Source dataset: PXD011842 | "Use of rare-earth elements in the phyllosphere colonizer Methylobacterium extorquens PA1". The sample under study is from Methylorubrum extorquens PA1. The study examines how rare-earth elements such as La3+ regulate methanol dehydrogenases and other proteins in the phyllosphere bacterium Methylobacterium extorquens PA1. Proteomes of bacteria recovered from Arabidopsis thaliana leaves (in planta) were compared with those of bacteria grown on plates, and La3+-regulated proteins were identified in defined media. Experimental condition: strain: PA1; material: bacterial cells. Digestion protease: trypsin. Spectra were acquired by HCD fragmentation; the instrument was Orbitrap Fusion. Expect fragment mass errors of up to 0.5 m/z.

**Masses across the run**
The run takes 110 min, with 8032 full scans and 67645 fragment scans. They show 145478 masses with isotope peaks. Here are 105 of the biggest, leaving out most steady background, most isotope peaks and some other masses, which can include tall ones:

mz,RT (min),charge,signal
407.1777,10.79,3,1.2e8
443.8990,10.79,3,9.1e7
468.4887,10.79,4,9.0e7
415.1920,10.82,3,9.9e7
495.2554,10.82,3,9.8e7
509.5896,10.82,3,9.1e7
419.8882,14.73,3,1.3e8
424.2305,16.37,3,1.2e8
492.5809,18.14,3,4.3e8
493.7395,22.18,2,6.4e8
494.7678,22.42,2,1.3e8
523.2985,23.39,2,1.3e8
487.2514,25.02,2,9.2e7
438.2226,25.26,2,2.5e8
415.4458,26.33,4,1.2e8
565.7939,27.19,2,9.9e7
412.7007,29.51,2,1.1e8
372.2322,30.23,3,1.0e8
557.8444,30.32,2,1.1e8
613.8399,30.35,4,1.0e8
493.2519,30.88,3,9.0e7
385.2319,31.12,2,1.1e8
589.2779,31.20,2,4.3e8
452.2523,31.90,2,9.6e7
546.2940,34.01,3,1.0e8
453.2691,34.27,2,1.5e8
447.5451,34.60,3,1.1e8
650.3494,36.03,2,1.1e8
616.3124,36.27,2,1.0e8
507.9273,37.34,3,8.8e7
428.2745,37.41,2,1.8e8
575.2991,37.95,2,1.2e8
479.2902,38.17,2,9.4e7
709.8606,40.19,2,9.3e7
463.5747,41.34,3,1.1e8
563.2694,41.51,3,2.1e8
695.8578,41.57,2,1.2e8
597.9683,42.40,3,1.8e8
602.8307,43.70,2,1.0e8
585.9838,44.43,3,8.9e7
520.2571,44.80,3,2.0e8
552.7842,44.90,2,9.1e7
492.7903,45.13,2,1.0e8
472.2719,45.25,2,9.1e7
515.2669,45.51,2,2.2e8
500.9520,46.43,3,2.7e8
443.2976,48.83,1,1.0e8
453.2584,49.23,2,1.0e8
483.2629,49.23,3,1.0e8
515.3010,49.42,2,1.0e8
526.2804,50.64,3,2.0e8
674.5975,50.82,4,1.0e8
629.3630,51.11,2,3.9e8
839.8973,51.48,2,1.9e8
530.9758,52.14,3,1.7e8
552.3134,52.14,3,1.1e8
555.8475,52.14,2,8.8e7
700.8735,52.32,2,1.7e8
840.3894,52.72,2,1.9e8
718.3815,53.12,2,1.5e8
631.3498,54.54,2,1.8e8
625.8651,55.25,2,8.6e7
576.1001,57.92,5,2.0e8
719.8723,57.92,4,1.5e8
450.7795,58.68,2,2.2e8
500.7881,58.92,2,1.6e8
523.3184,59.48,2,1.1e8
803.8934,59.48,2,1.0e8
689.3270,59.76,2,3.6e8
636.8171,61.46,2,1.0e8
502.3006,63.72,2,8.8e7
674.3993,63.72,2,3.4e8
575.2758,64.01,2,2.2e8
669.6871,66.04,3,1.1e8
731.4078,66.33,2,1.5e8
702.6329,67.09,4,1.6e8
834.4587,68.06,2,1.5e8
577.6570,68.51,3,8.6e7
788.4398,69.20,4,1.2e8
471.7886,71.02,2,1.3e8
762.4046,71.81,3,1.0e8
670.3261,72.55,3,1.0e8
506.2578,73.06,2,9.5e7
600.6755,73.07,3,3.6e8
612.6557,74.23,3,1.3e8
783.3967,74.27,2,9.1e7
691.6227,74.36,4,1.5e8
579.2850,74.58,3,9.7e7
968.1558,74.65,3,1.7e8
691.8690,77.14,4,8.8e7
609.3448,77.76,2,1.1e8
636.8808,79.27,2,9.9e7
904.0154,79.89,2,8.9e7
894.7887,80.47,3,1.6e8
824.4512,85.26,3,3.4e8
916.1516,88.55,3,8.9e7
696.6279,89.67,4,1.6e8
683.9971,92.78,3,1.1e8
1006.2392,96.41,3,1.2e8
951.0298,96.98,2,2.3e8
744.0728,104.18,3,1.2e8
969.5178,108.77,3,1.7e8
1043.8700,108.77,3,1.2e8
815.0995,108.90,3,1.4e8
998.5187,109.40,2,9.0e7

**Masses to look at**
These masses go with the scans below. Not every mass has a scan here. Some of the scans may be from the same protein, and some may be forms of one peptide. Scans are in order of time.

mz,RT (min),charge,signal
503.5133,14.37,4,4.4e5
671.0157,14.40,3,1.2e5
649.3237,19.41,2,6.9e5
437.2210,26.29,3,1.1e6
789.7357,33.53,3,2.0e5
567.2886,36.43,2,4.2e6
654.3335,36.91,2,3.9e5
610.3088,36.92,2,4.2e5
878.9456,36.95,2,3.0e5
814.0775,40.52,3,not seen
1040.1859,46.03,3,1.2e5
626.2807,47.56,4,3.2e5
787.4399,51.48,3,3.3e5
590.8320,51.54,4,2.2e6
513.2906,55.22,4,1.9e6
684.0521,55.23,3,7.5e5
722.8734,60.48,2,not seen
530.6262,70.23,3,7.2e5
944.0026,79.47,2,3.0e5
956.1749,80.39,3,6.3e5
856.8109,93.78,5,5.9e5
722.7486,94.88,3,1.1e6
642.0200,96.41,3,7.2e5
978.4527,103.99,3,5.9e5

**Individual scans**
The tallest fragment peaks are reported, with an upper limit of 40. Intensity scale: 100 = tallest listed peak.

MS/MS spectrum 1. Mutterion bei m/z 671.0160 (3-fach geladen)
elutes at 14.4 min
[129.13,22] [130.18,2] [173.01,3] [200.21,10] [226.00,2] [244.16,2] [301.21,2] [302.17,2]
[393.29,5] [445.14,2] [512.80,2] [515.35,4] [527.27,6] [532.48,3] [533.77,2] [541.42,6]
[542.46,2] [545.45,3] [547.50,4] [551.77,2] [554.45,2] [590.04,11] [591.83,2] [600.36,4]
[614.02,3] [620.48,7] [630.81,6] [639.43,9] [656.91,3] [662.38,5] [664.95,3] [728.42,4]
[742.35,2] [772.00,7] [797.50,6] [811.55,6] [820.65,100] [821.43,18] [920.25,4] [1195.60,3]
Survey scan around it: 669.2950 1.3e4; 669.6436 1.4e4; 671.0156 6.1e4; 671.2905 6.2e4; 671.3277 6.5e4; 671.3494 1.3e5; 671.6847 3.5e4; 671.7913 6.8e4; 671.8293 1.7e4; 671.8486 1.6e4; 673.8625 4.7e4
Peak assignments:
y_11++: 620.48
y_13++ +SE: 728.42
y_14++ +S: 772.00
y_15++ +P: 820.65
y_16+++ +K: 590.04
y_17++ +A: 920.25
b_2 +TA: 173.01
b_3 +A: 244.16
Best candidate: TAAKPSSEPSSQNLARPNR [probable, 90%]

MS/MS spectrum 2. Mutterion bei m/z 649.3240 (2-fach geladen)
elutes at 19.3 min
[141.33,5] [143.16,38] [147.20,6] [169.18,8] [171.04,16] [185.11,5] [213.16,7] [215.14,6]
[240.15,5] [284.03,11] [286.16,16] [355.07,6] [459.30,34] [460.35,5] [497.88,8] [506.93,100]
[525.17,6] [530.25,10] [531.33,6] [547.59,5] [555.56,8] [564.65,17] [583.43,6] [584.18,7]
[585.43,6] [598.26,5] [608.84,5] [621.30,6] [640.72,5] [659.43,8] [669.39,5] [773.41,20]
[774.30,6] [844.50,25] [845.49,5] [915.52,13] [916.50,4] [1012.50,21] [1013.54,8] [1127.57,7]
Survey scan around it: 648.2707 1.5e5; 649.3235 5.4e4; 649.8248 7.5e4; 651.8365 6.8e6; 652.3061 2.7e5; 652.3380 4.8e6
Peak assignments:
y_1 +K: 147.20
y_4 +PSQ: 459.30
y_5 +A: 530.25
y_6 +E: 659.43
y_7 +N: 773.41
y_8 +A: 844.50
y_9 +A: 915.52
y_10 +P: 1012.50
y_10++: 506.93
y_11 +D: 1127.57
y_11++: 564.65
b_2 +AV: 171.04
b_3 +D: 286.16
b_6 +PAA: 525.17
y_10-H2O++: 497.88
y_11-H2O++: 555.56
b_7-H2O: 621.30
a_2: 143.16
y_4 M+1: 460.35
y_7 M+1: 774.30
y_8 M+1: 845.49
y_9 M+1: 916.50
y_10 M+1: 1013.54
Best candidate: AVDPAANEAPSQK [secure, 99%]

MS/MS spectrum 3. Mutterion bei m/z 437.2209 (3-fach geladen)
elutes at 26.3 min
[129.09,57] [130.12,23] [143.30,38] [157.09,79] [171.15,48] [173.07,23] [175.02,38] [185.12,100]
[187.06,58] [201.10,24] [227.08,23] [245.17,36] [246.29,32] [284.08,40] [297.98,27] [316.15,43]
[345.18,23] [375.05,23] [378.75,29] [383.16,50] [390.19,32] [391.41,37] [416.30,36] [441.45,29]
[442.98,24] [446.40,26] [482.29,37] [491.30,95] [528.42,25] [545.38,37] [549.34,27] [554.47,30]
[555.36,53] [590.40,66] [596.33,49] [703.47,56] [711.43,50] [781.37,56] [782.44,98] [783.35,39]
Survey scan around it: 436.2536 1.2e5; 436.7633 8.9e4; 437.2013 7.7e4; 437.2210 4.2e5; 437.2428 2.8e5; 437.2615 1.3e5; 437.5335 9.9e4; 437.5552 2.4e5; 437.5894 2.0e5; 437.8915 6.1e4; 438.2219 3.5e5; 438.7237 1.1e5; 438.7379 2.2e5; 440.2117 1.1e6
Peak assignments:
y_1 +R: 175.02
y_3 +HA: 383.16
y_4 +V: 482.29
y_5 +N: 596.33
y_6 +D: 711.43
y_7 +A: 782.44
y_8++ +V: 441.45
b_2 +IA: 185.12
b_5 +EDV: 528.42
y_10-H2O++: 554.47
a_2 or y_1-H2O: 157.09
y_7 M+1: 783.35
Best candidate: IAEDVADNVHAR [secure, 99%]

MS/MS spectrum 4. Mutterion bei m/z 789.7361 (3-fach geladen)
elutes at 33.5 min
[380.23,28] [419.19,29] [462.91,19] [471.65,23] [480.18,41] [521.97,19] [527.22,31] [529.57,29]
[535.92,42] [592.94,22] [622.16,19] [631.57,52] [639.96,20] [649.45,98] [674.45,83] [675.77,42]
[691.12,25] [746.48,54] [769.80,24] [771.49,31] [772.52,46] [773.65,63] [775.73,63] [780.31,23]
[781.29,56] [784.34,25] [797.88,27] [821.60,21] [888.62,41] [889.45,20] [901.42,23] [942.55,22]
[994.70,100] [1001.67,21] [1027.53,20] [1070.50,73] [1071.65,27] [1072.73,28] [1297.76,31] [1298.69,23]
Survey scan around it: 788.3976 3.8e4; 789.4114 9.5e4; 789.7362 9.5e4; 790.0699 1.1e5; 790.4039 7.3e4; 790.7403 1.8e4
Peak assignments: none
Best candidate: no peptide assigned

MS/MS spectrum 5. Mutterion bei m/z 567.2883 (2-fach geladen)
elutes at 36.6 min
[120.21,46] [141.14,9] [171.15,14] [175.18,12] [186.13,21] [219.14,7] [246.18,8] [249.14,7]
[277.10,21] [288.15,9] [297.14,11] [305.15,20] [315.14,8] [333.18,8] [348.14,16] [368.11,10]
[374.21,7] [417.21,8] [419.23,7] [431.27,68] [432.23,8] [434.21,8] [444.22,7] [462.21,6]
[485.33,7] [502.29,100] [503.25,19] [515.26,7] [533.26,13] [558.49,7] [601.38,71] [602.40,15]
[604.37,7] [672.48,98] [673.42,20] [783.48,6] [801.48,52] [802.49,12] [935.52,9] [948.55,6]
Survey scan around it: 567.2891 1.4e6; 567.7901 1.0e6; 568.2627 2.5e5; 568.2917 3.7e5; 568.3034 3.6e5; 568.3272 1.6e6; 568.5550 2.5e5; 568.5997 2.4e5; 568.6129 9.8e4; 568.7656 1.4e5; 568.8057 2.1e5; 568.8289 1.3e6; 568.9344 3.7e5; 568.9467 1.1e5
Peak assignments:
y_1 +R: 175.18
y_2 +A: 246.18
y_3 +Q: 374.21
y_4 +G: 431.27
y_5 +A: 502.29
y_6 +V: 601.38
y_7 +A: 672.48
y_8 +E: 801.48
y_9 +F: 948.55
b_3 +GGA: 186.13
b_4 +F: 333.18
b_5 +E: 462.21
b_6 +A: 533.26
y_5-NH3: 485.33
y_8-H2O: 783.48
b_4-H2O: 315.14
b_5-H2O: 444.22
b_6-H2O: 515.26
a_4: 305.15
a_5: 434.21
a_7: 604.37
prec-H2O++: 558.49
imm. F: 120.21
y_4 M+1: 432.23
y_5 M+1: 503.25
y_6 M+1: 602.40
y_7 M+1: 673.42
y_8 M+1: 802.49
Best candidate: GGAFEAVAGQAR [secure, 99%]

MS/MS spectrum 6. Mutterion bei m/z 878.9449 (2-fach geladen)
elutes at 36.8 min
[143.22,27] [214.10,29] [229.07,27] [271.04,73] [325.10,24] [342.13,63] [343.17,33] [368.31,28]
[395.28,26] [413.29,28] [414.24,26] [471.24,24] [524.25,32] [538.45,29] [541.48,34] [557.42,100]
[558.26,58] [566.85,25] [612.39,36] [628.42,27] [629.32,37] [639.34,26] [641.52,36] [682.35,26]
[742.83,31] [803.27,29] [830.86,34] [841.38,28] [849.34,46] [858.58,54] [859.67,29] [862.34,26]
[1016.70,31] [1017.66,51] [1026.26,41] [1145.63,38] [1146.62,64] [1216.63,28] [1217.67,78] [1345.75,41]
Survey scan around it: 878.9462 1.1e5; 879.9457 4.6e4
Peak assignments:
y_5: 557.42
y_6 +A: 628.42
y_8 +TE: 858.58
y_10 +SA: 1016.70
y_11 +E: 1145.63
y_12 +A: 1216.63
b_2 +AA: 143.22
b_3 +Q: 271.04
b_4 +A: 342.13
b_5 +A: 413.29
b_6 +Q: 541.48
b_7 +A: 612.39
y_2-NH3: 229.07
y_8-NH3: 841.38
b_4-NH3: 325.10
b_5-H2O: 395.28
b_6-NH3: 524.25
y_8 M+1: 859.67
Best candidate: AAQAAQAESATEAPLTAR [secure, 99%]

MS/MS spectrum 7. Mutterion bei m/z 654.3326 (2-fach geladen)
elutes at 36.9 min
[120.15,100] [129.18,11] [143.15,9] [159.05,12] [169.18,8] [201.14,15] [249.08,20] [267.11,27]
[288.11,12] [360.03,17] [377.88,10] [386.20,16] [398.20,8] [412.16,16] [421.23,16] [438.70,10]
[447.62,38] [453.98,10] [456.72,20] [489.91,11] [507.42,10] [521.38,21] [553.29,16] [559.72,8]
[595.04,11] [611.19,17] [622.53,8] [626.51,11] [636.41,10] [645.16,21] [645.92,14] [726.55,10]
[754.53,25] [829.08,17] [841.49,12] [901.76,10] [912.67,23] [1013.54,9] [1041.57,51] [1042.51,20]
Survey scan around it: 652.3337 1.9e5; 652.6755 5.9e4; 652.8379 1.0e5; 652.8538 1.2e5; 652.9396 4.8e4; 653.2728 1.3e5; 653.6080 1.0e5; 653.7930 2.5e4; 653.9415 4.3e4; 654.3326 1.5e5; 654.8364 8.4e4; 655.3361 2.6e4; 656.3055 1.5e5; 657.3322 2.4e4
Peak assignments:
y_2 +FT: 267.11
b_3 +TQR: 386.20
b_7: 754.53
b_8 +S: 841.49
b_9 +A: 912.67
b_10 +E: 1041.57
y_2-H2O: 249.08
b_11++ or y_11-H2O++: 595.04
y_7 or a_7: 726.55
b_10 M+1: 1042.51
Best candidate: TQRPVTASAEFT [favoured, 80%]

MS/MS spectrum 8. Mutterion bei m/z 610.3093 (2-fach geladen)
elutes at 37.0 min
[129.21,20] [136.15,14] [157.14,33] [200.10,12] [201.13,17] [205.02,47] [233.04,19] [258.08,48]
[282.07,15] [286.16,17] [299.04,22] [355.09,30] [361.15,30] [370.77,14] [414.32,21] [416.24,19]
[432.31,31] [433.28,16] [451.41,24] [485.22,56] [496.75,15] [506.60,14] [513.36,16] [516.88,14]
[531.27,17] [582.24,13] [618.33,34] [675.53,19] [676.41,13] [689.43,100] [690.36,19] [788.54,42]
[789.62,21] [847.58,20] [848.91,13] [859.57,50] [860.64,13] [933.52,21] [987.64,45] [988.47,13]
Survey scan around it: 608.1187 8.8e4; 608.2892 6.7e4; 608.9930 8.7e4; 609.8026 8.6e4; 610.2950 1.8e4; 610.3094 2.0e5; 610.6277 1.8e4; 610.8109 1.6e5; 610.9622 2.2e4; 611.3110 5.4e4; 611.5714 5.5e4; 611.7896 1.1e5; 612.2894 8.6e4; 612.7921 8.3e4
Peak assignments:
y_3 +LQR: 416.24
y_5 +SD: 618.33
y_6 +A: 689.43
y_7 +V: 788.54
y_8 +A: 859.57
y_9 +Q: 987.64
b_2 +TM: 233.04
b_3 +Q: 361.15
b_4 +A: 432.31
y_1-H2O: 157.14
y_2-NH3: 286.16
b_4-H2O: 414.32
a_2: 205.02
b_5-H2O or y_4-H2O: 513.36
y_4 or b_5: 531.27
y_6 M+1: 690.36
y_7 M+1: 789.62
y_8 M+1: 860.64
y_9 M+1: 988.47
Best candidate: TMQAVASDLQR [secure, 99%]

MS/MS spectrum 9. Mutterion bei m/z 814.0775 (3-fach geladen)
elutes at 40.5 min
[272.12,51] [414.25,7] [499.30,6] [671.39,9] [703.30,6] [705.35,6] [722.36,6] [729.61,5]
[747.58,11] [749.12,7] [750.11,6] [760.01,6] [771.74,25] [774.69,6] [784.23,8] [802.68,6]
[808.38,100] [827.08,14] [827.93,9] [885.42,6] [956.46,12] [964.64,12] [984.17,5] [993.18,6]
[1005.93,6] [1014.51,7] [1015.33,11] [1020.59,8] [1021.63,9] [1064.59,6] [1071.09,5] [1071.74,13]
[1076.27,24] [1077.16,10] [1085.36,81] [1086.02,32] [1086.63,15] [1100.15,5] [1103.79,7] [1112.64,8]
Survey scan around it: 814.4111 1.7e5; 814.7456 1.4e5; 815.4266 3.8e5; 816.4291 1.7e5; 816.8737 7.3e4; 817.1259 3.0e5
Peak assignments:
y_2 +PR: 272.12
y_14++: 827.08
y_16++ +C(cam)D: 964.64
y_20+++: 747.58
b_5: 414.25
b_11: 1086.63
b_19++: 1020.59
b_20++ +E: 1085.36
b_20-H2O++: 1076.27
prec-H2O+++: 808.38
Best candidate: EAGGVVC(cam)DLQGRPAVYNRPEPR [probable, 90%]

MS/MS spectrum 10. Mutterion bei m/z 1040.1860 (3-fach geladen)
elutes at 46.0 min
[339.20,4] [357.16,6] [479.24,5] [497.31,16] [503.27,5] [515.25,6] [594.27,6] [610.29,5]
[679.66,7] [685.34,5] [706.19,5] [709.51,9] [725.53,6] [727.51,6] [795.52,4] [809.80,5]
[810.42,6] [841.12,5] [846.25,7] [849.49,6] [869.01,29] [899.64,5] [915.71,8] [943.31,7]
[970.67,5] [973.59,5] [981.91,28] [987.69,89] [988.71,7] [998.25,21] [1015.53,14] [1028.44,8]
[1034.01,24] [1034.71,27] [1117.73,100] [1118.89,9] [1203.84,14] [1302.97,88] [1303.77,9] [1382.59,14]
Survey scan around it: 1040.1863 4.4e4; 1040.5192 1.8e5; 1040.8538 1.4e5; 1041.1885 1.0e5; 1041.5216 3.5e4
Peak assignments:
y_5: 503.27
y_11: 1015.53
y_18++: 849.49
y_21++ +PEA: 998.25
y_22++ +A: 1034.01
y_24++ +PA: 1117.73
y_26++ +GD: 1203.84
y_28++ +PT: 1302.97
y_28+++: 869.01
y_32+++: 987.69
b_4: 357.16
b_6 +GT: 515.25
b_4-H2O: 339.20
b_6-H2O: 497.31
a_8: 685.34
Best candidate: GTPTGTPTGDPAAPEARPVASTAPAASADVAASR [probable, 90%]

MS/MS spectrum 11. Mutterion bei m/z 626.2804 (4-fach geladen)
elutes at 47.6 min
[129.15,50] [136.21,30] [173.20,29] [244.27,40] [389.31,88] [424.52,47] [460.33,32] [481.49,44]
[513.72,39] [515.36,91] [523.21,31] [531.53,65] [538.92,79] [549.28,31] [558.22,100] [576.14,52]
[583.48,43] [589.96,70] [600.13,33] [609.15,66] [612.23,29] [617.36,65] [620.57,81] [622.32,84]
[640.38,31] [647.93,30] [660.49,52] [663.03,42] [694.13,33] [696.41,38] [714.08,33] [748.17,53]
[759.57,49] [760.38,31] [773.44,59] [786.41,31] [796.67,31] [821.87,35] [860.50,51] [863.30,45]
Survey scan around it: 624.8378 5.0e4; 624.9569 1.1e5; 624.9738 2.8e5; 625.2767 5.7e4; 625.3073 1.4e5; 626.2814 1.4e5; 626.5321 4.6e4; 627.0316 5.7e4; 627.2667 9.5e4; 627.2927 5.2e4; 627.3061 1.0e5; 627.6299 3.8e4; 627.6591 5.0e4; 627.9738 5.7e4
Peak assignments: none
Best candidate: unassigned

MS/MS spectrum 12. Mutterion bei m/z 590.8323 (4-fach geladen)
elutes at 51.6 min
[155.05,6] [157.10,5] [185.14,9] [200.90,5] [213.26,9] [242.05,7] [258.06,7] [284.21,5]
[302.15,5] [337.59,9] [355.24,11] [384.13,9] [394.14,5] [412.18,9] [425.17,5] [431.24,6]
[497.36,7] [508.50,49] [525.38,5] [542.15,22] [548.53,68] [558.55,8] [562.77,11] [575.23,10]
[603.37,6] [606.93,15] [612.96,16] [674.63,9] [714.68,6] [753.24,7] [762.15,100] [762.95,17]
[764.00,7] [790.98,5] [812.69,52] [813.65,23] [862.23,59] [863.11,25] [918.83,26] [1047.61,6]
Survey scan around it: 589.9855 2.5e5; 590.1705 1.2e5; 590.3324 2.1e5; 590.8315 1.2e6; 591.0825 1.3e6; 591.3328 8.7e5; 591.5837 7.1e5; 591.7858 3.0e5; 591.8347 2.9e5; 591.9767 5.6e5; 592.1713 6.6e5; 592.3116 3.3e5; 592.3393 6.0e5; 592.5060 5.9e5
Peak assignments:
y_3 +QKR: 431.24
y_5 +GD: 603.37
y_5++: 302.15
y_6 +A: 674.63
y_6++: 337.59
y_15++: 762.15
y_15+++: 508.50
y_16++ +T: 812.69
y_16+++: 542.15
y_17++ +V: 862.23
y_17+++: 575.23
y_18++ +I: 918.83
y_18+++: 612.96
b_4: 355.24
b_5 +G: 412.18
b_6 +L: 525.38
y_1-H2O: 157.10
y_18-H2O+++: 606.93
b_5-H2O: 394.14
Best candidate: IGPSGLIVTPGIRPAGAEAGDQKR [probable, 90%]

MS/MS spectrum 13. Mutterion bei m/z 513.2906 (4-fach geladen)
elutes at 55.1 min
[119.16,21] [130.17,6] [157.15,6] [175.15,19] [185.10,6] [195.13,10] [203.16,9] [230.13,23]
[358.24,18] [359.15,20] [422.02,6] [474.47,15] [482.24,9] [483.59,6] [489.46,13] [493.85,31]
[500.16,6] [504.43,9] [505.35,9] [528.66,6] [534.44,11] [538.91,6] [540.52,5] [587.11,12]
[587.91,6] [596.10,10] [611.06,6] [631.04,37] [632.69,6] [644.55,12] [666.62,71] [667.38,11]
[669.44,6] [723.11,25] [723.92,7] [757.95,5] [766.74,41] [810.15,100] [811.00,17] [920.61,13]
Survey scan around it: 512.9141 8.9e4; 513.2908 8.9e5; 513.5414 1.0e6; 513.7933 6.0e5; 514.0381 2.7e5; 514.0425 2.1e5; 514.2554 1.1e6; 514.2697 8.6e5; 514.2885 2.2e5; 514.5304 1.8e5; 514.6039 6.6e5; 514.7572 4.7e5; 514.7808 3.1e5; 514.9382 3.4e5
Peak assignments:
y_1 +R: 175.15
y_3 +AI: 359.15
y_4 +D: 474.47
y_8: 920.61
y_9++ +R: 538.91
y_11++ +AL: 631.04
y_12++ +A: 666.62
y_13++ +L: 723.11
y_14++ +S: 766.74
y_15++ +S: 810.15
y_15+++: 540.52
b_2 +TQ: 230.13
y_1-H2O: 157.15
Best candidate: TQTTSSLAALRPVLHDAIR [secure, 99%]

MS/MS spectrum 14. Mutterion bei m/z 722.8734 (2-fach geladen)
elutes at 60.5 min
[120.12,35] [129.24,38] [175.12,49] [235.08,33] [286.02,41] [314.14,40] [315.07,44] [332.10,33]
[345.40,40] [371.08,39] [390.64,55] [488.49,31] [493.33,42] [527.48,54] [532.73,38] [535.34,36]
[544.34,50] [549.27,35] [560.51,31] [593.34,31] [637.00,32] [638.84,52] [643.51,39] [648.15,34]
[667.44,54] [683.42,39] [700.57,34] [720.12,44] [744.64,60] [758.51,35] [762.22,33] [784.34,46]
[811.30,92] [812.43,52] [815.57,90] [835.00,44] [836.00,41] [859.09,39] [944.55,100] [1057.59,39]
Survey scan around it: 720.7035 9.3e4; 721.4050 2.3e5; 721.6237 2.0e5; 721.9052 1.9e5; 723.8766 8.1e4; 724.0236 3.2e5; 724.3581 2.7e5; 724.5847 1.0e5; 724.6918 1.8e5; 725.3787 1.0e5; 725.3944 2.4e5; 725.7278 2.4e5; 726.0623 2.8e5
Peak assignments:
y_1 +R: 175.12
y_3 +AV: 345.40
y_5 +AQ: 544.34
y_6 +V: 643.51
y_7 +T: 744.64
y_8 +A: 815.57
y_9 +E: 944.55
y_10 +L: 1057.59
Best candidate: NGTDLEATVAQAVR [secure, 99%]

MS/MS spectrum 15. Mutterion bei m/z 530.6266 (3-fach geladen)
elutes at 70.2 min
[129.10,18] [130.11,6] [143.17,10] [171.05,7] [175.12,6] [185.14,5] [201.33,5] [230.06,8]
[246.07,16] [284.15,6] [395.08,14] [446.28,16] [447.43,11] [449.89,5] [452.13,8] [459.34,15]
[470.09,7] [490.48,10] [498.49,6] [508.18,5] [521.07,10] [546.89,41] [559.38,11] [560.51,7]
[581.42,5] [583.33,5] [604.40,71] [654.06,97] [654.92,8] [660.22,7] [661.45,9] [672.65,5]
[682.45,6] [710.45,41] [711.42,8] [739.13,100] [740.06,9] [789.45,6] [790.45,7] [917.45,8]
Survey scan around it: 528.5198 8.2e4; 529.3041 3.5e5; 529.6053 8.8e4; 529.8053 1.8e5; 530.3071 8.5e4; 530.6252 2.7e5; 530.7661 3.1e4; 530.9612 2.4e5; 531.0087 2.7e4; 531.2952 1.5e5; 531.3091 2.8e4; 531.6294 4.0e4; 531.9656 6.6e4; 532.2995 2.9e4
Peak assignments:
y_1 +R: 175.12
y_3 +RQ: 459.34
y_3++: 230.06
y_7++: 490.48
y_8++ +I: 546.89
y_9++ +D: 604.40
y_10++ +V: 654.06
y_11++ +I: 710.45
y_12++ +G: 739.13
b_2 +LG: 171.05
b_3 +I: 284.15
b_5 +VD: 498.49
b_8++ +IYE: 452.13
a_2: 143.17
Best candidate: LGIVDIYELDRQR [secure, 99%]

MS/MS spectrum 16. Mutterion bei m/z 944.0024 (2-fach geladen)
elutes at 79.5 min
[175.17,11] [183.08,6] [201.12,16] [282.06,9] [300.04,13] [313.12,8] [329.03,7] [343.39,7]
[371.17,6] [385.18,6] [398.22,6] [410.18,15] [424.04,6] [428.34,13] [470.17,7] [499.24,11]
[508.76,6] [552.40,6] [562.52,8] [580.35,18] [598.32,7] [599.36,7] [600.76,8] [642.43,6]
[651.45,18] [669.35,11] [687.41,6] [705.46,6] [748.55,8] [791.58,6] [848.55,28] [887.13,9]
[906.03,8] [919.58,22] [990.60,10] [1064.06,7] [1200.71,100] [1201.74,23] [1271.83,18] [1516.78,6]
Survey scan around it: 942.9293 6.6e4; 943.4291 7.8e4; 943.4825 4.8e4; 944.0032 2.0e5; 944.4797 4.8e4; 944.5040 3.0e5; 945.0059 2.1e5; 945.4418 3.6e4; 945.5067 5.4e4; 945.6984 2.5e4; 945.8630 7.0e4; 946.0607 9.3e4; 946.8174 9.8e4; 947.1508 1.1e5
Peak assignments:
y_1 +R: 175.17
y_7: 791.58
y_8 +G: 848.55
y_9 +A: 919.58
y_10 +A: 990.60
y_11++ +L: 552.40
y_12 +P: 1200.71
y_12++: 600.76
y_13 +A: 1271.83
y_16 +GST: 1516.78
b_2 +EA: 201.12
b_3 +V: 300.04
b_4 +A: 371.17
b_5 +G: 428.34
b_8 +STA: 687.41
b_2-H2O: 183.08
b_3-H2O: 282.06
b_5-H2O: 410.18
b_7-H2O: 598.32
b_7-NH3: 599.36
b_8-H2O: 669.35
a_4: 343.39
y_12 M+1: 1201.74
Best candidate: EAVAGSTAPLAAGGGFELLR [secure, 99%]

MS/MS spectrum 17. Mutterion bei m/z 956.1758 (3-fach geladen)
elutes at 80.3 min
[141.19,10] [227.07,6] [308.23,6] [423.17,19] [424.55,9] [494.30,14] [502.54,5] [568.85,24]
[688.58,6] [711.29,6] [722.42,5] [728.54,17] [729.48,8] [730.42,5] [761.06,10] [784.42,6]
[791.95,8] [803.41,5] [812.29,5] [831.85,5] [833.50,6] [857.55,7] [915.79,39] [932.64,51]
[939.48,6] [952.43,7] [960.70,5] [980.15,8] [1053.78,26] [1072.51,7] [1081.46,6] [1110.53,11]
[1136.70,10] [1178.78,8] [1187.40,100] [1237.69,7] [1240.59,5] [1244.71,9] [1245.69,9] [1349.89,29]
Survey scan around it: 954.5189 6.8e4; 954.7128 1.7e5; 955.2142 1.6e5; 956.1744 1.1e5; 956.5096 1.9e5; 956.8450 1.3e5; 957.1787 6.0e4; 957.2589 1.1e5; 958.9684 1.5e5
Peak assignments:
y_11: 1136.70
y_11++: 568.85
y_18++: 915.79
y_19++ +E: 980.15
y_20++ +F: 1053.78
y_21++ +L: 1110.53
y_23++ +PG: 1187.40
y_23+++: 791.95
y_26++ +PLD: 1349.89
y_27+++ +P: 932.64
b_5: 494.30
a_2: 141.19
y_24++ or b_25-H2O++: 1244.71
Best candidate: APPLDPGLFEPEALPADAPARPVSPVSR [probable, 90%]

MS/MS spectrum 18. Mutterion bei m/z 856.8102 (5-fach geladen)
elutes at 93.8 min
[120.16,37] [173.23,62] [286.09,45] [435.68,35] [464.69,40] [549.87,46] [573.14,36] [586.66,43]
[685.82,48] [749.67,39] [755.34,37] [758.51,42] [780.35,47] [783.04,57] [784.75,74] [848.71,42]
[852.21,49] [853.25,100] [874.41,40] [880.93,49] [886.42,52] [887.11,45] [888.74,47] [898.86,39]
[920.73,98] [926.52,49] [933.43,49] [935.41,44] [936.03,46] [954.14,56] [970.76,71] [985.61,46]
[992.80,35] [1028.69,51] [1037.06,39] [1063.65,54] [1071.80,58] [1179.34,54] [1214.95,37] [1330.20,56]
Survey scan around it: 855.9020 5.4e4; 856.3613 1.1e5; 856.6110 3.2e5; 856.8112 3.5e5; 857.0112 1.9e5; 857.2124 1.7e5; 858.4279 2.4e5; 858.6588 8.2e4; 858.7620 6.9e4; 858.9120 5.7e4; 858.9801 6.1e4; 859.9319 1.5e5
Peak assignments: none
Best candidate: unknown

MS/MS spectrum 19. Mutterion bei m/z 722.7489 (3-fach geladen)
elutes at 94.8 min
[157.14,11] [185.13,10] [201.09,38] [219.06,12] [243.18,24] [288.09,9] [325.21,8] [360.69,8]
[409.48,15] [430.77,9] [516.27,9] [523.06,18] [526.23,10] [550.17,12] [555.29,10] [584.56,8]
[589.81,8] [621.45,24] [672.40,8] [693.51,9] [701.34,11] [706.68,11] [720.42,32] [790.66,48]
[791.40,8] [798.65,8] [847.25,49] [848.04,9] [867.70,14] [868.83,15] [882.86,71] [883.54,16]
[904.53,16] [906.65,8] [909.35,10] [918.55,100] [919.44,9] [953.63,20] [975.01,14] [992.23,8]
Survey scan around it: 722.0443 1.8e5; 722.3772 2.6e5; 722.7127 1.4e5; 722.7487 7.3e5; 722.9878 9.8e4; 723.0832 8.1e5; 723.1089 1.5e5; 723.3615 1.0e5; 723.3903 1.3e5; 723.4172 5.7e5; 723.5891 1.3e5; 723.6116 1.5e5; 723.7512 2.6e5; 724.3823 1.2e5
Peak assignments:
y_2 +EA: 219.06
b_5: 550.17
b_6 +A: 621.45
b_7 +V: 720.42
b_7++: 360.69
b_8++ +P: 409.48
b_13++: 706.68
b_15++ +PA: 790.66
b_16++ +L: 847.25
b_17++ +A: 882.86
b_19++ +AL: 975.01
y_2-H2O: 201.09
Best candidate: HGELIAVPLPLRDPALAALEA [probable, 90%]

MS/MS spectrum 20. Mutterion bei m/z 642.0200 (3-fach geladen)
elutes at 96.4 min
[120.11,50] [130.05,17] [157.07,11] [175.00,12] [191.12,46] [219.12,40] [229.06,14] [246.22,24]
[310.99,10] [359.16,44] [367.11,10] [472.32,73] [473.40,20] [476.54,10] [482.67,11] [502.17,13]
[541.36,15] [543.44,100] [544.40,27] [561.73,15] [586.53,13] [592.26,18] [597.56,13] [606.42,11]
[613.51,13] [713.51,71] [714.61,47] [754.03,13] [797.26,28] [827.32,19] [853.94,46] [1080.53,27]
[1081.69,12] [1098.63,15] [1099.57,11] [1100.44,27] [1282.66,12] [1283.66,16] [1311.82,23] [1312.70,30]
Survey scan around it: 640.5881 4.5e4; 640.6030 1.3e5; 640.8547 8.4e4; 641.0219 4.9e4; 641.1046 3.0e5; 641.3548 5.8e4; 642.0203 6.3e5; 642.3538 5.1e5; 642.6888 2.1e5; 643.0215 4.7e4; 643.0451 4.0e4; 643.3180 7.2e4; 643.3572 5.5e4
Peak assignments:
y_2 +AR: 246.22
y_3 +L: 359.16
y_4 +L: 472.32
y_5 +A: 543.44
y_7 +AV: 713.51
y_12: 1311.82
y_15++ +SGH: 797.26
y_16++ +L: 853.94
b_2 +AF: 219.12
b_10: 1098.63
b_11++ +I: 606.42
b_12 +A: 1282.66
y_1-H2O: 157.07
b_10-H2O: 1080.53
b_11-H2O++: 597.56
a_2: 191.12
imm. F: 120.11
y_4 M+1: 473.40
y_5 M+1: 544.40
b_10-H2O M+1: 1081.69
b_10 M+1: 1099.57
Best candidate: AFLSGHPDWSIAVALLAR [secure, 99%]

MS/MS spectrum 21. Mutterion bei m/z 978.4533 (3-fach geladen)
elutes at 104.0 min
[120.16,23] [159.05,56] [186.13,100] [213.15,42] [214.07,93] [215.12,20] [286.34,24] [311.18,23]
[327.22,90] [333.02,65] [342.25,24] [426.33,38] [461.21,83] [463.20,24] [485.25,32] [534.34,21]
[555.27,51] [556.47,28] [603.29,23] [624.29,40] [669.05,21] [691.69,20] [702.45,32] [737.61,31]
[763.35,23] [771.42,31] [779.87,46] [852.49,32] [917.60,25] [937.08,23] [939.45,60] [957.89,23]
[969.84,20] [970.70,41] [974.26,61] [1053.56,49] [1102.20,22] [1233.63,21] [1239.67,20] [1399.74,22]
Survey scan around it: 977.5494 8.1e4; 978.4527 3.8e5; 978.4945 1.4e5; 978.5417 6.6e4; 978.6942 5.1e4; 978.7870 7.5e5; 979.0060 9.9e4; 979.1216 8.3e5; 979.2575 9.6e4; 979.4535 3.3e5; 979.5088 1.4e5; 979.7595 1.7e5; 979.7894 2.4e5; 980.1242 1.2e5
Peak assignments:
y_3 +SAR: 333.02
y_4 +Q: 461.21
y_5 +Y: 624.29
y_6 +L: 737.61
y_7 +D: 852.49
y_8 +S: 939.45
y_9 +N: 1053.56
y_10 +W: 1239.67
y_11 +C(cam): 1399.74
b_2 +NV: 214.07
b_3 +I: 327.22
b_4 +V: 426.33
b_5 +E: 555.27
b_6 +F: 702.45
a_2: 186.13
imm. F: 120.16
imm. W: 159.05
Best candidate: NVIVEFPSYDDALAC(cam)WNSDLYQSAR [secure, 99%]

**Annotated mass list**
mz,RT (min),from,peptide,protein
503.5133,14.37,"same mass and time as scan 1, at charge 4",TAAKPSSEPSSQNLARPNR,Sel1 domain protein repeat-containing protein (A0A2N9ANZ4)
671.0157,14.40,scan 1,TAAKPSSEPSSQNLARPNR,Sel1 domain protein repeat-containing protein (A0A2N9ANZ4)
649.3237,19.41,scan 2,AVDPAANEAPSQK,Sel1 domain protein repeat-containing protein (A0A2N9ANZ4)
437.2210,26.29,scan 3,IAEDVADNVHAR,Sel1 domain protein repeat-containing protein (A0A2N9ANZ4)
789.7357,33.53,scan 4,unassigned,-
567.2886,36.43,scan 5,GGAFEAVAGQAR,pyrF
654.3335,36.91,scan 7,TQRPVTASAEFT (uncertain),-
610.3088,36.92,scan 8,TMQAVASDLQR,Sel1 domain protein repeat-containing protein (A0A2N9ANZ4)
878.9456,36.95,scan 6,AAQAAQAESATEAPLTAR,Sel1 domain protein repeat-containing protein (A0A2N9ANZ4)
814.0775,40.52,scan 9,EAGGVVC(cam)DLQGRPAVYNRPEPR,Putative inositol monophosphatase family protein (A0A2N9AX37)
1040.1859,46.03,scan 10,GTPTGTPTGDPAAPEARPVASTAPAASADVAASR,a variant or close relative of Sel1 domain protein repeat-containing protein (A0A2N9ANZ4)
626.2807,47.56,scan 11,unassigned,-
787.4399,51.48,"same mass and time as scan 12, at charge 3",IGPSGLIVTPGIRPAGAEAGDQKR,pyrF
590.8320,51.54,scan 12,IGPSGLIVTPGIRPAGAEAGDQKR,pyrF
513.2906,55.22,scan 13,TQTTSSLAALRPVLHDAIR,Putative inositol monophosphatase family protein (A0A2N9AX37)
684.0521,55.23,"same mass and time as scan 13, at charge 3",TQTTSSLAALRPVLHDAIR,Putative inositol monophosphatase family protein (A0A2N9AX37)
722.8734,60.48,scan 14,NGTDLEATVAQAVR,Sel1 domain protein repeat-containing protein (A0A2N9ANZ4)
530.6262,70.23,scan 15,LGIVDIYELDRQR,Flagellar biosynthesis protein FliO (A0AAX3W8U3)
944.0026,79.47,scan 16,EAVAGSTAPLAAGGGFELLR,a variant or close relative of Sel1 domain protein repeat-containing protein (A0A2N9ANZ4)
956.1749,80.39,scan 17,APPLDPGLFEPEALPADAPARPVSPVSR,Flagellar biosynthesis protein FliO (A0AAX3W8U3)
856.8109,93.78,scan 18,unassigned,-
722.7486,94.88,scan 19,HGELIAVPLPLRDPALAALEA,Putative inositol monophosphatase family protein (A0A2N9AX37)
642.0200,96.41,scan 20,AFLSGHPDWSIAVALLAR,Putative inositol monophosphatase family protein (A0A2N9AX37)
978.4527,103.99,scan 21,NVIVEFPSYDDALAC(cam)WNSDLYQSAR,pyrF

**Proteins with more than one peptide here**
- Scans 1, 2, 3, 6, 8, 10, 14 and 16: 8 peptides of Sel1 domain protein repeat-containing protein (TK0001_2485, A0A2N9ANZ4, Methylorubrum extorquens) or of its close relatives.
- Scans 5, 12 and 21: 3 peptides of Orotidine 5'-phosphate decarboxylase (pyrF, A0A2N9AUU1, Methylorubrum extorquens). These scans cover residues 168-191, 274-285 and 288-312 of its 348 residues.
- Scans 9, 13, 19 and 20: 4 peptides of Putative inositol monophosphatase family protein (TK0001_5316, A0A2N9AX37, Methylorubrum extorquens). These scans cover residues 22-40, 121-138 and 250-292 of its 292 residues.
- Scans 15 and 17: 2 peptides of Flagellar biosynthesis protein FliO (KEC54_14715, A0AAX3W8U3, Methylorubrum extorquens). These scans cover residues 87-99 and 190-217 of its 439 residues.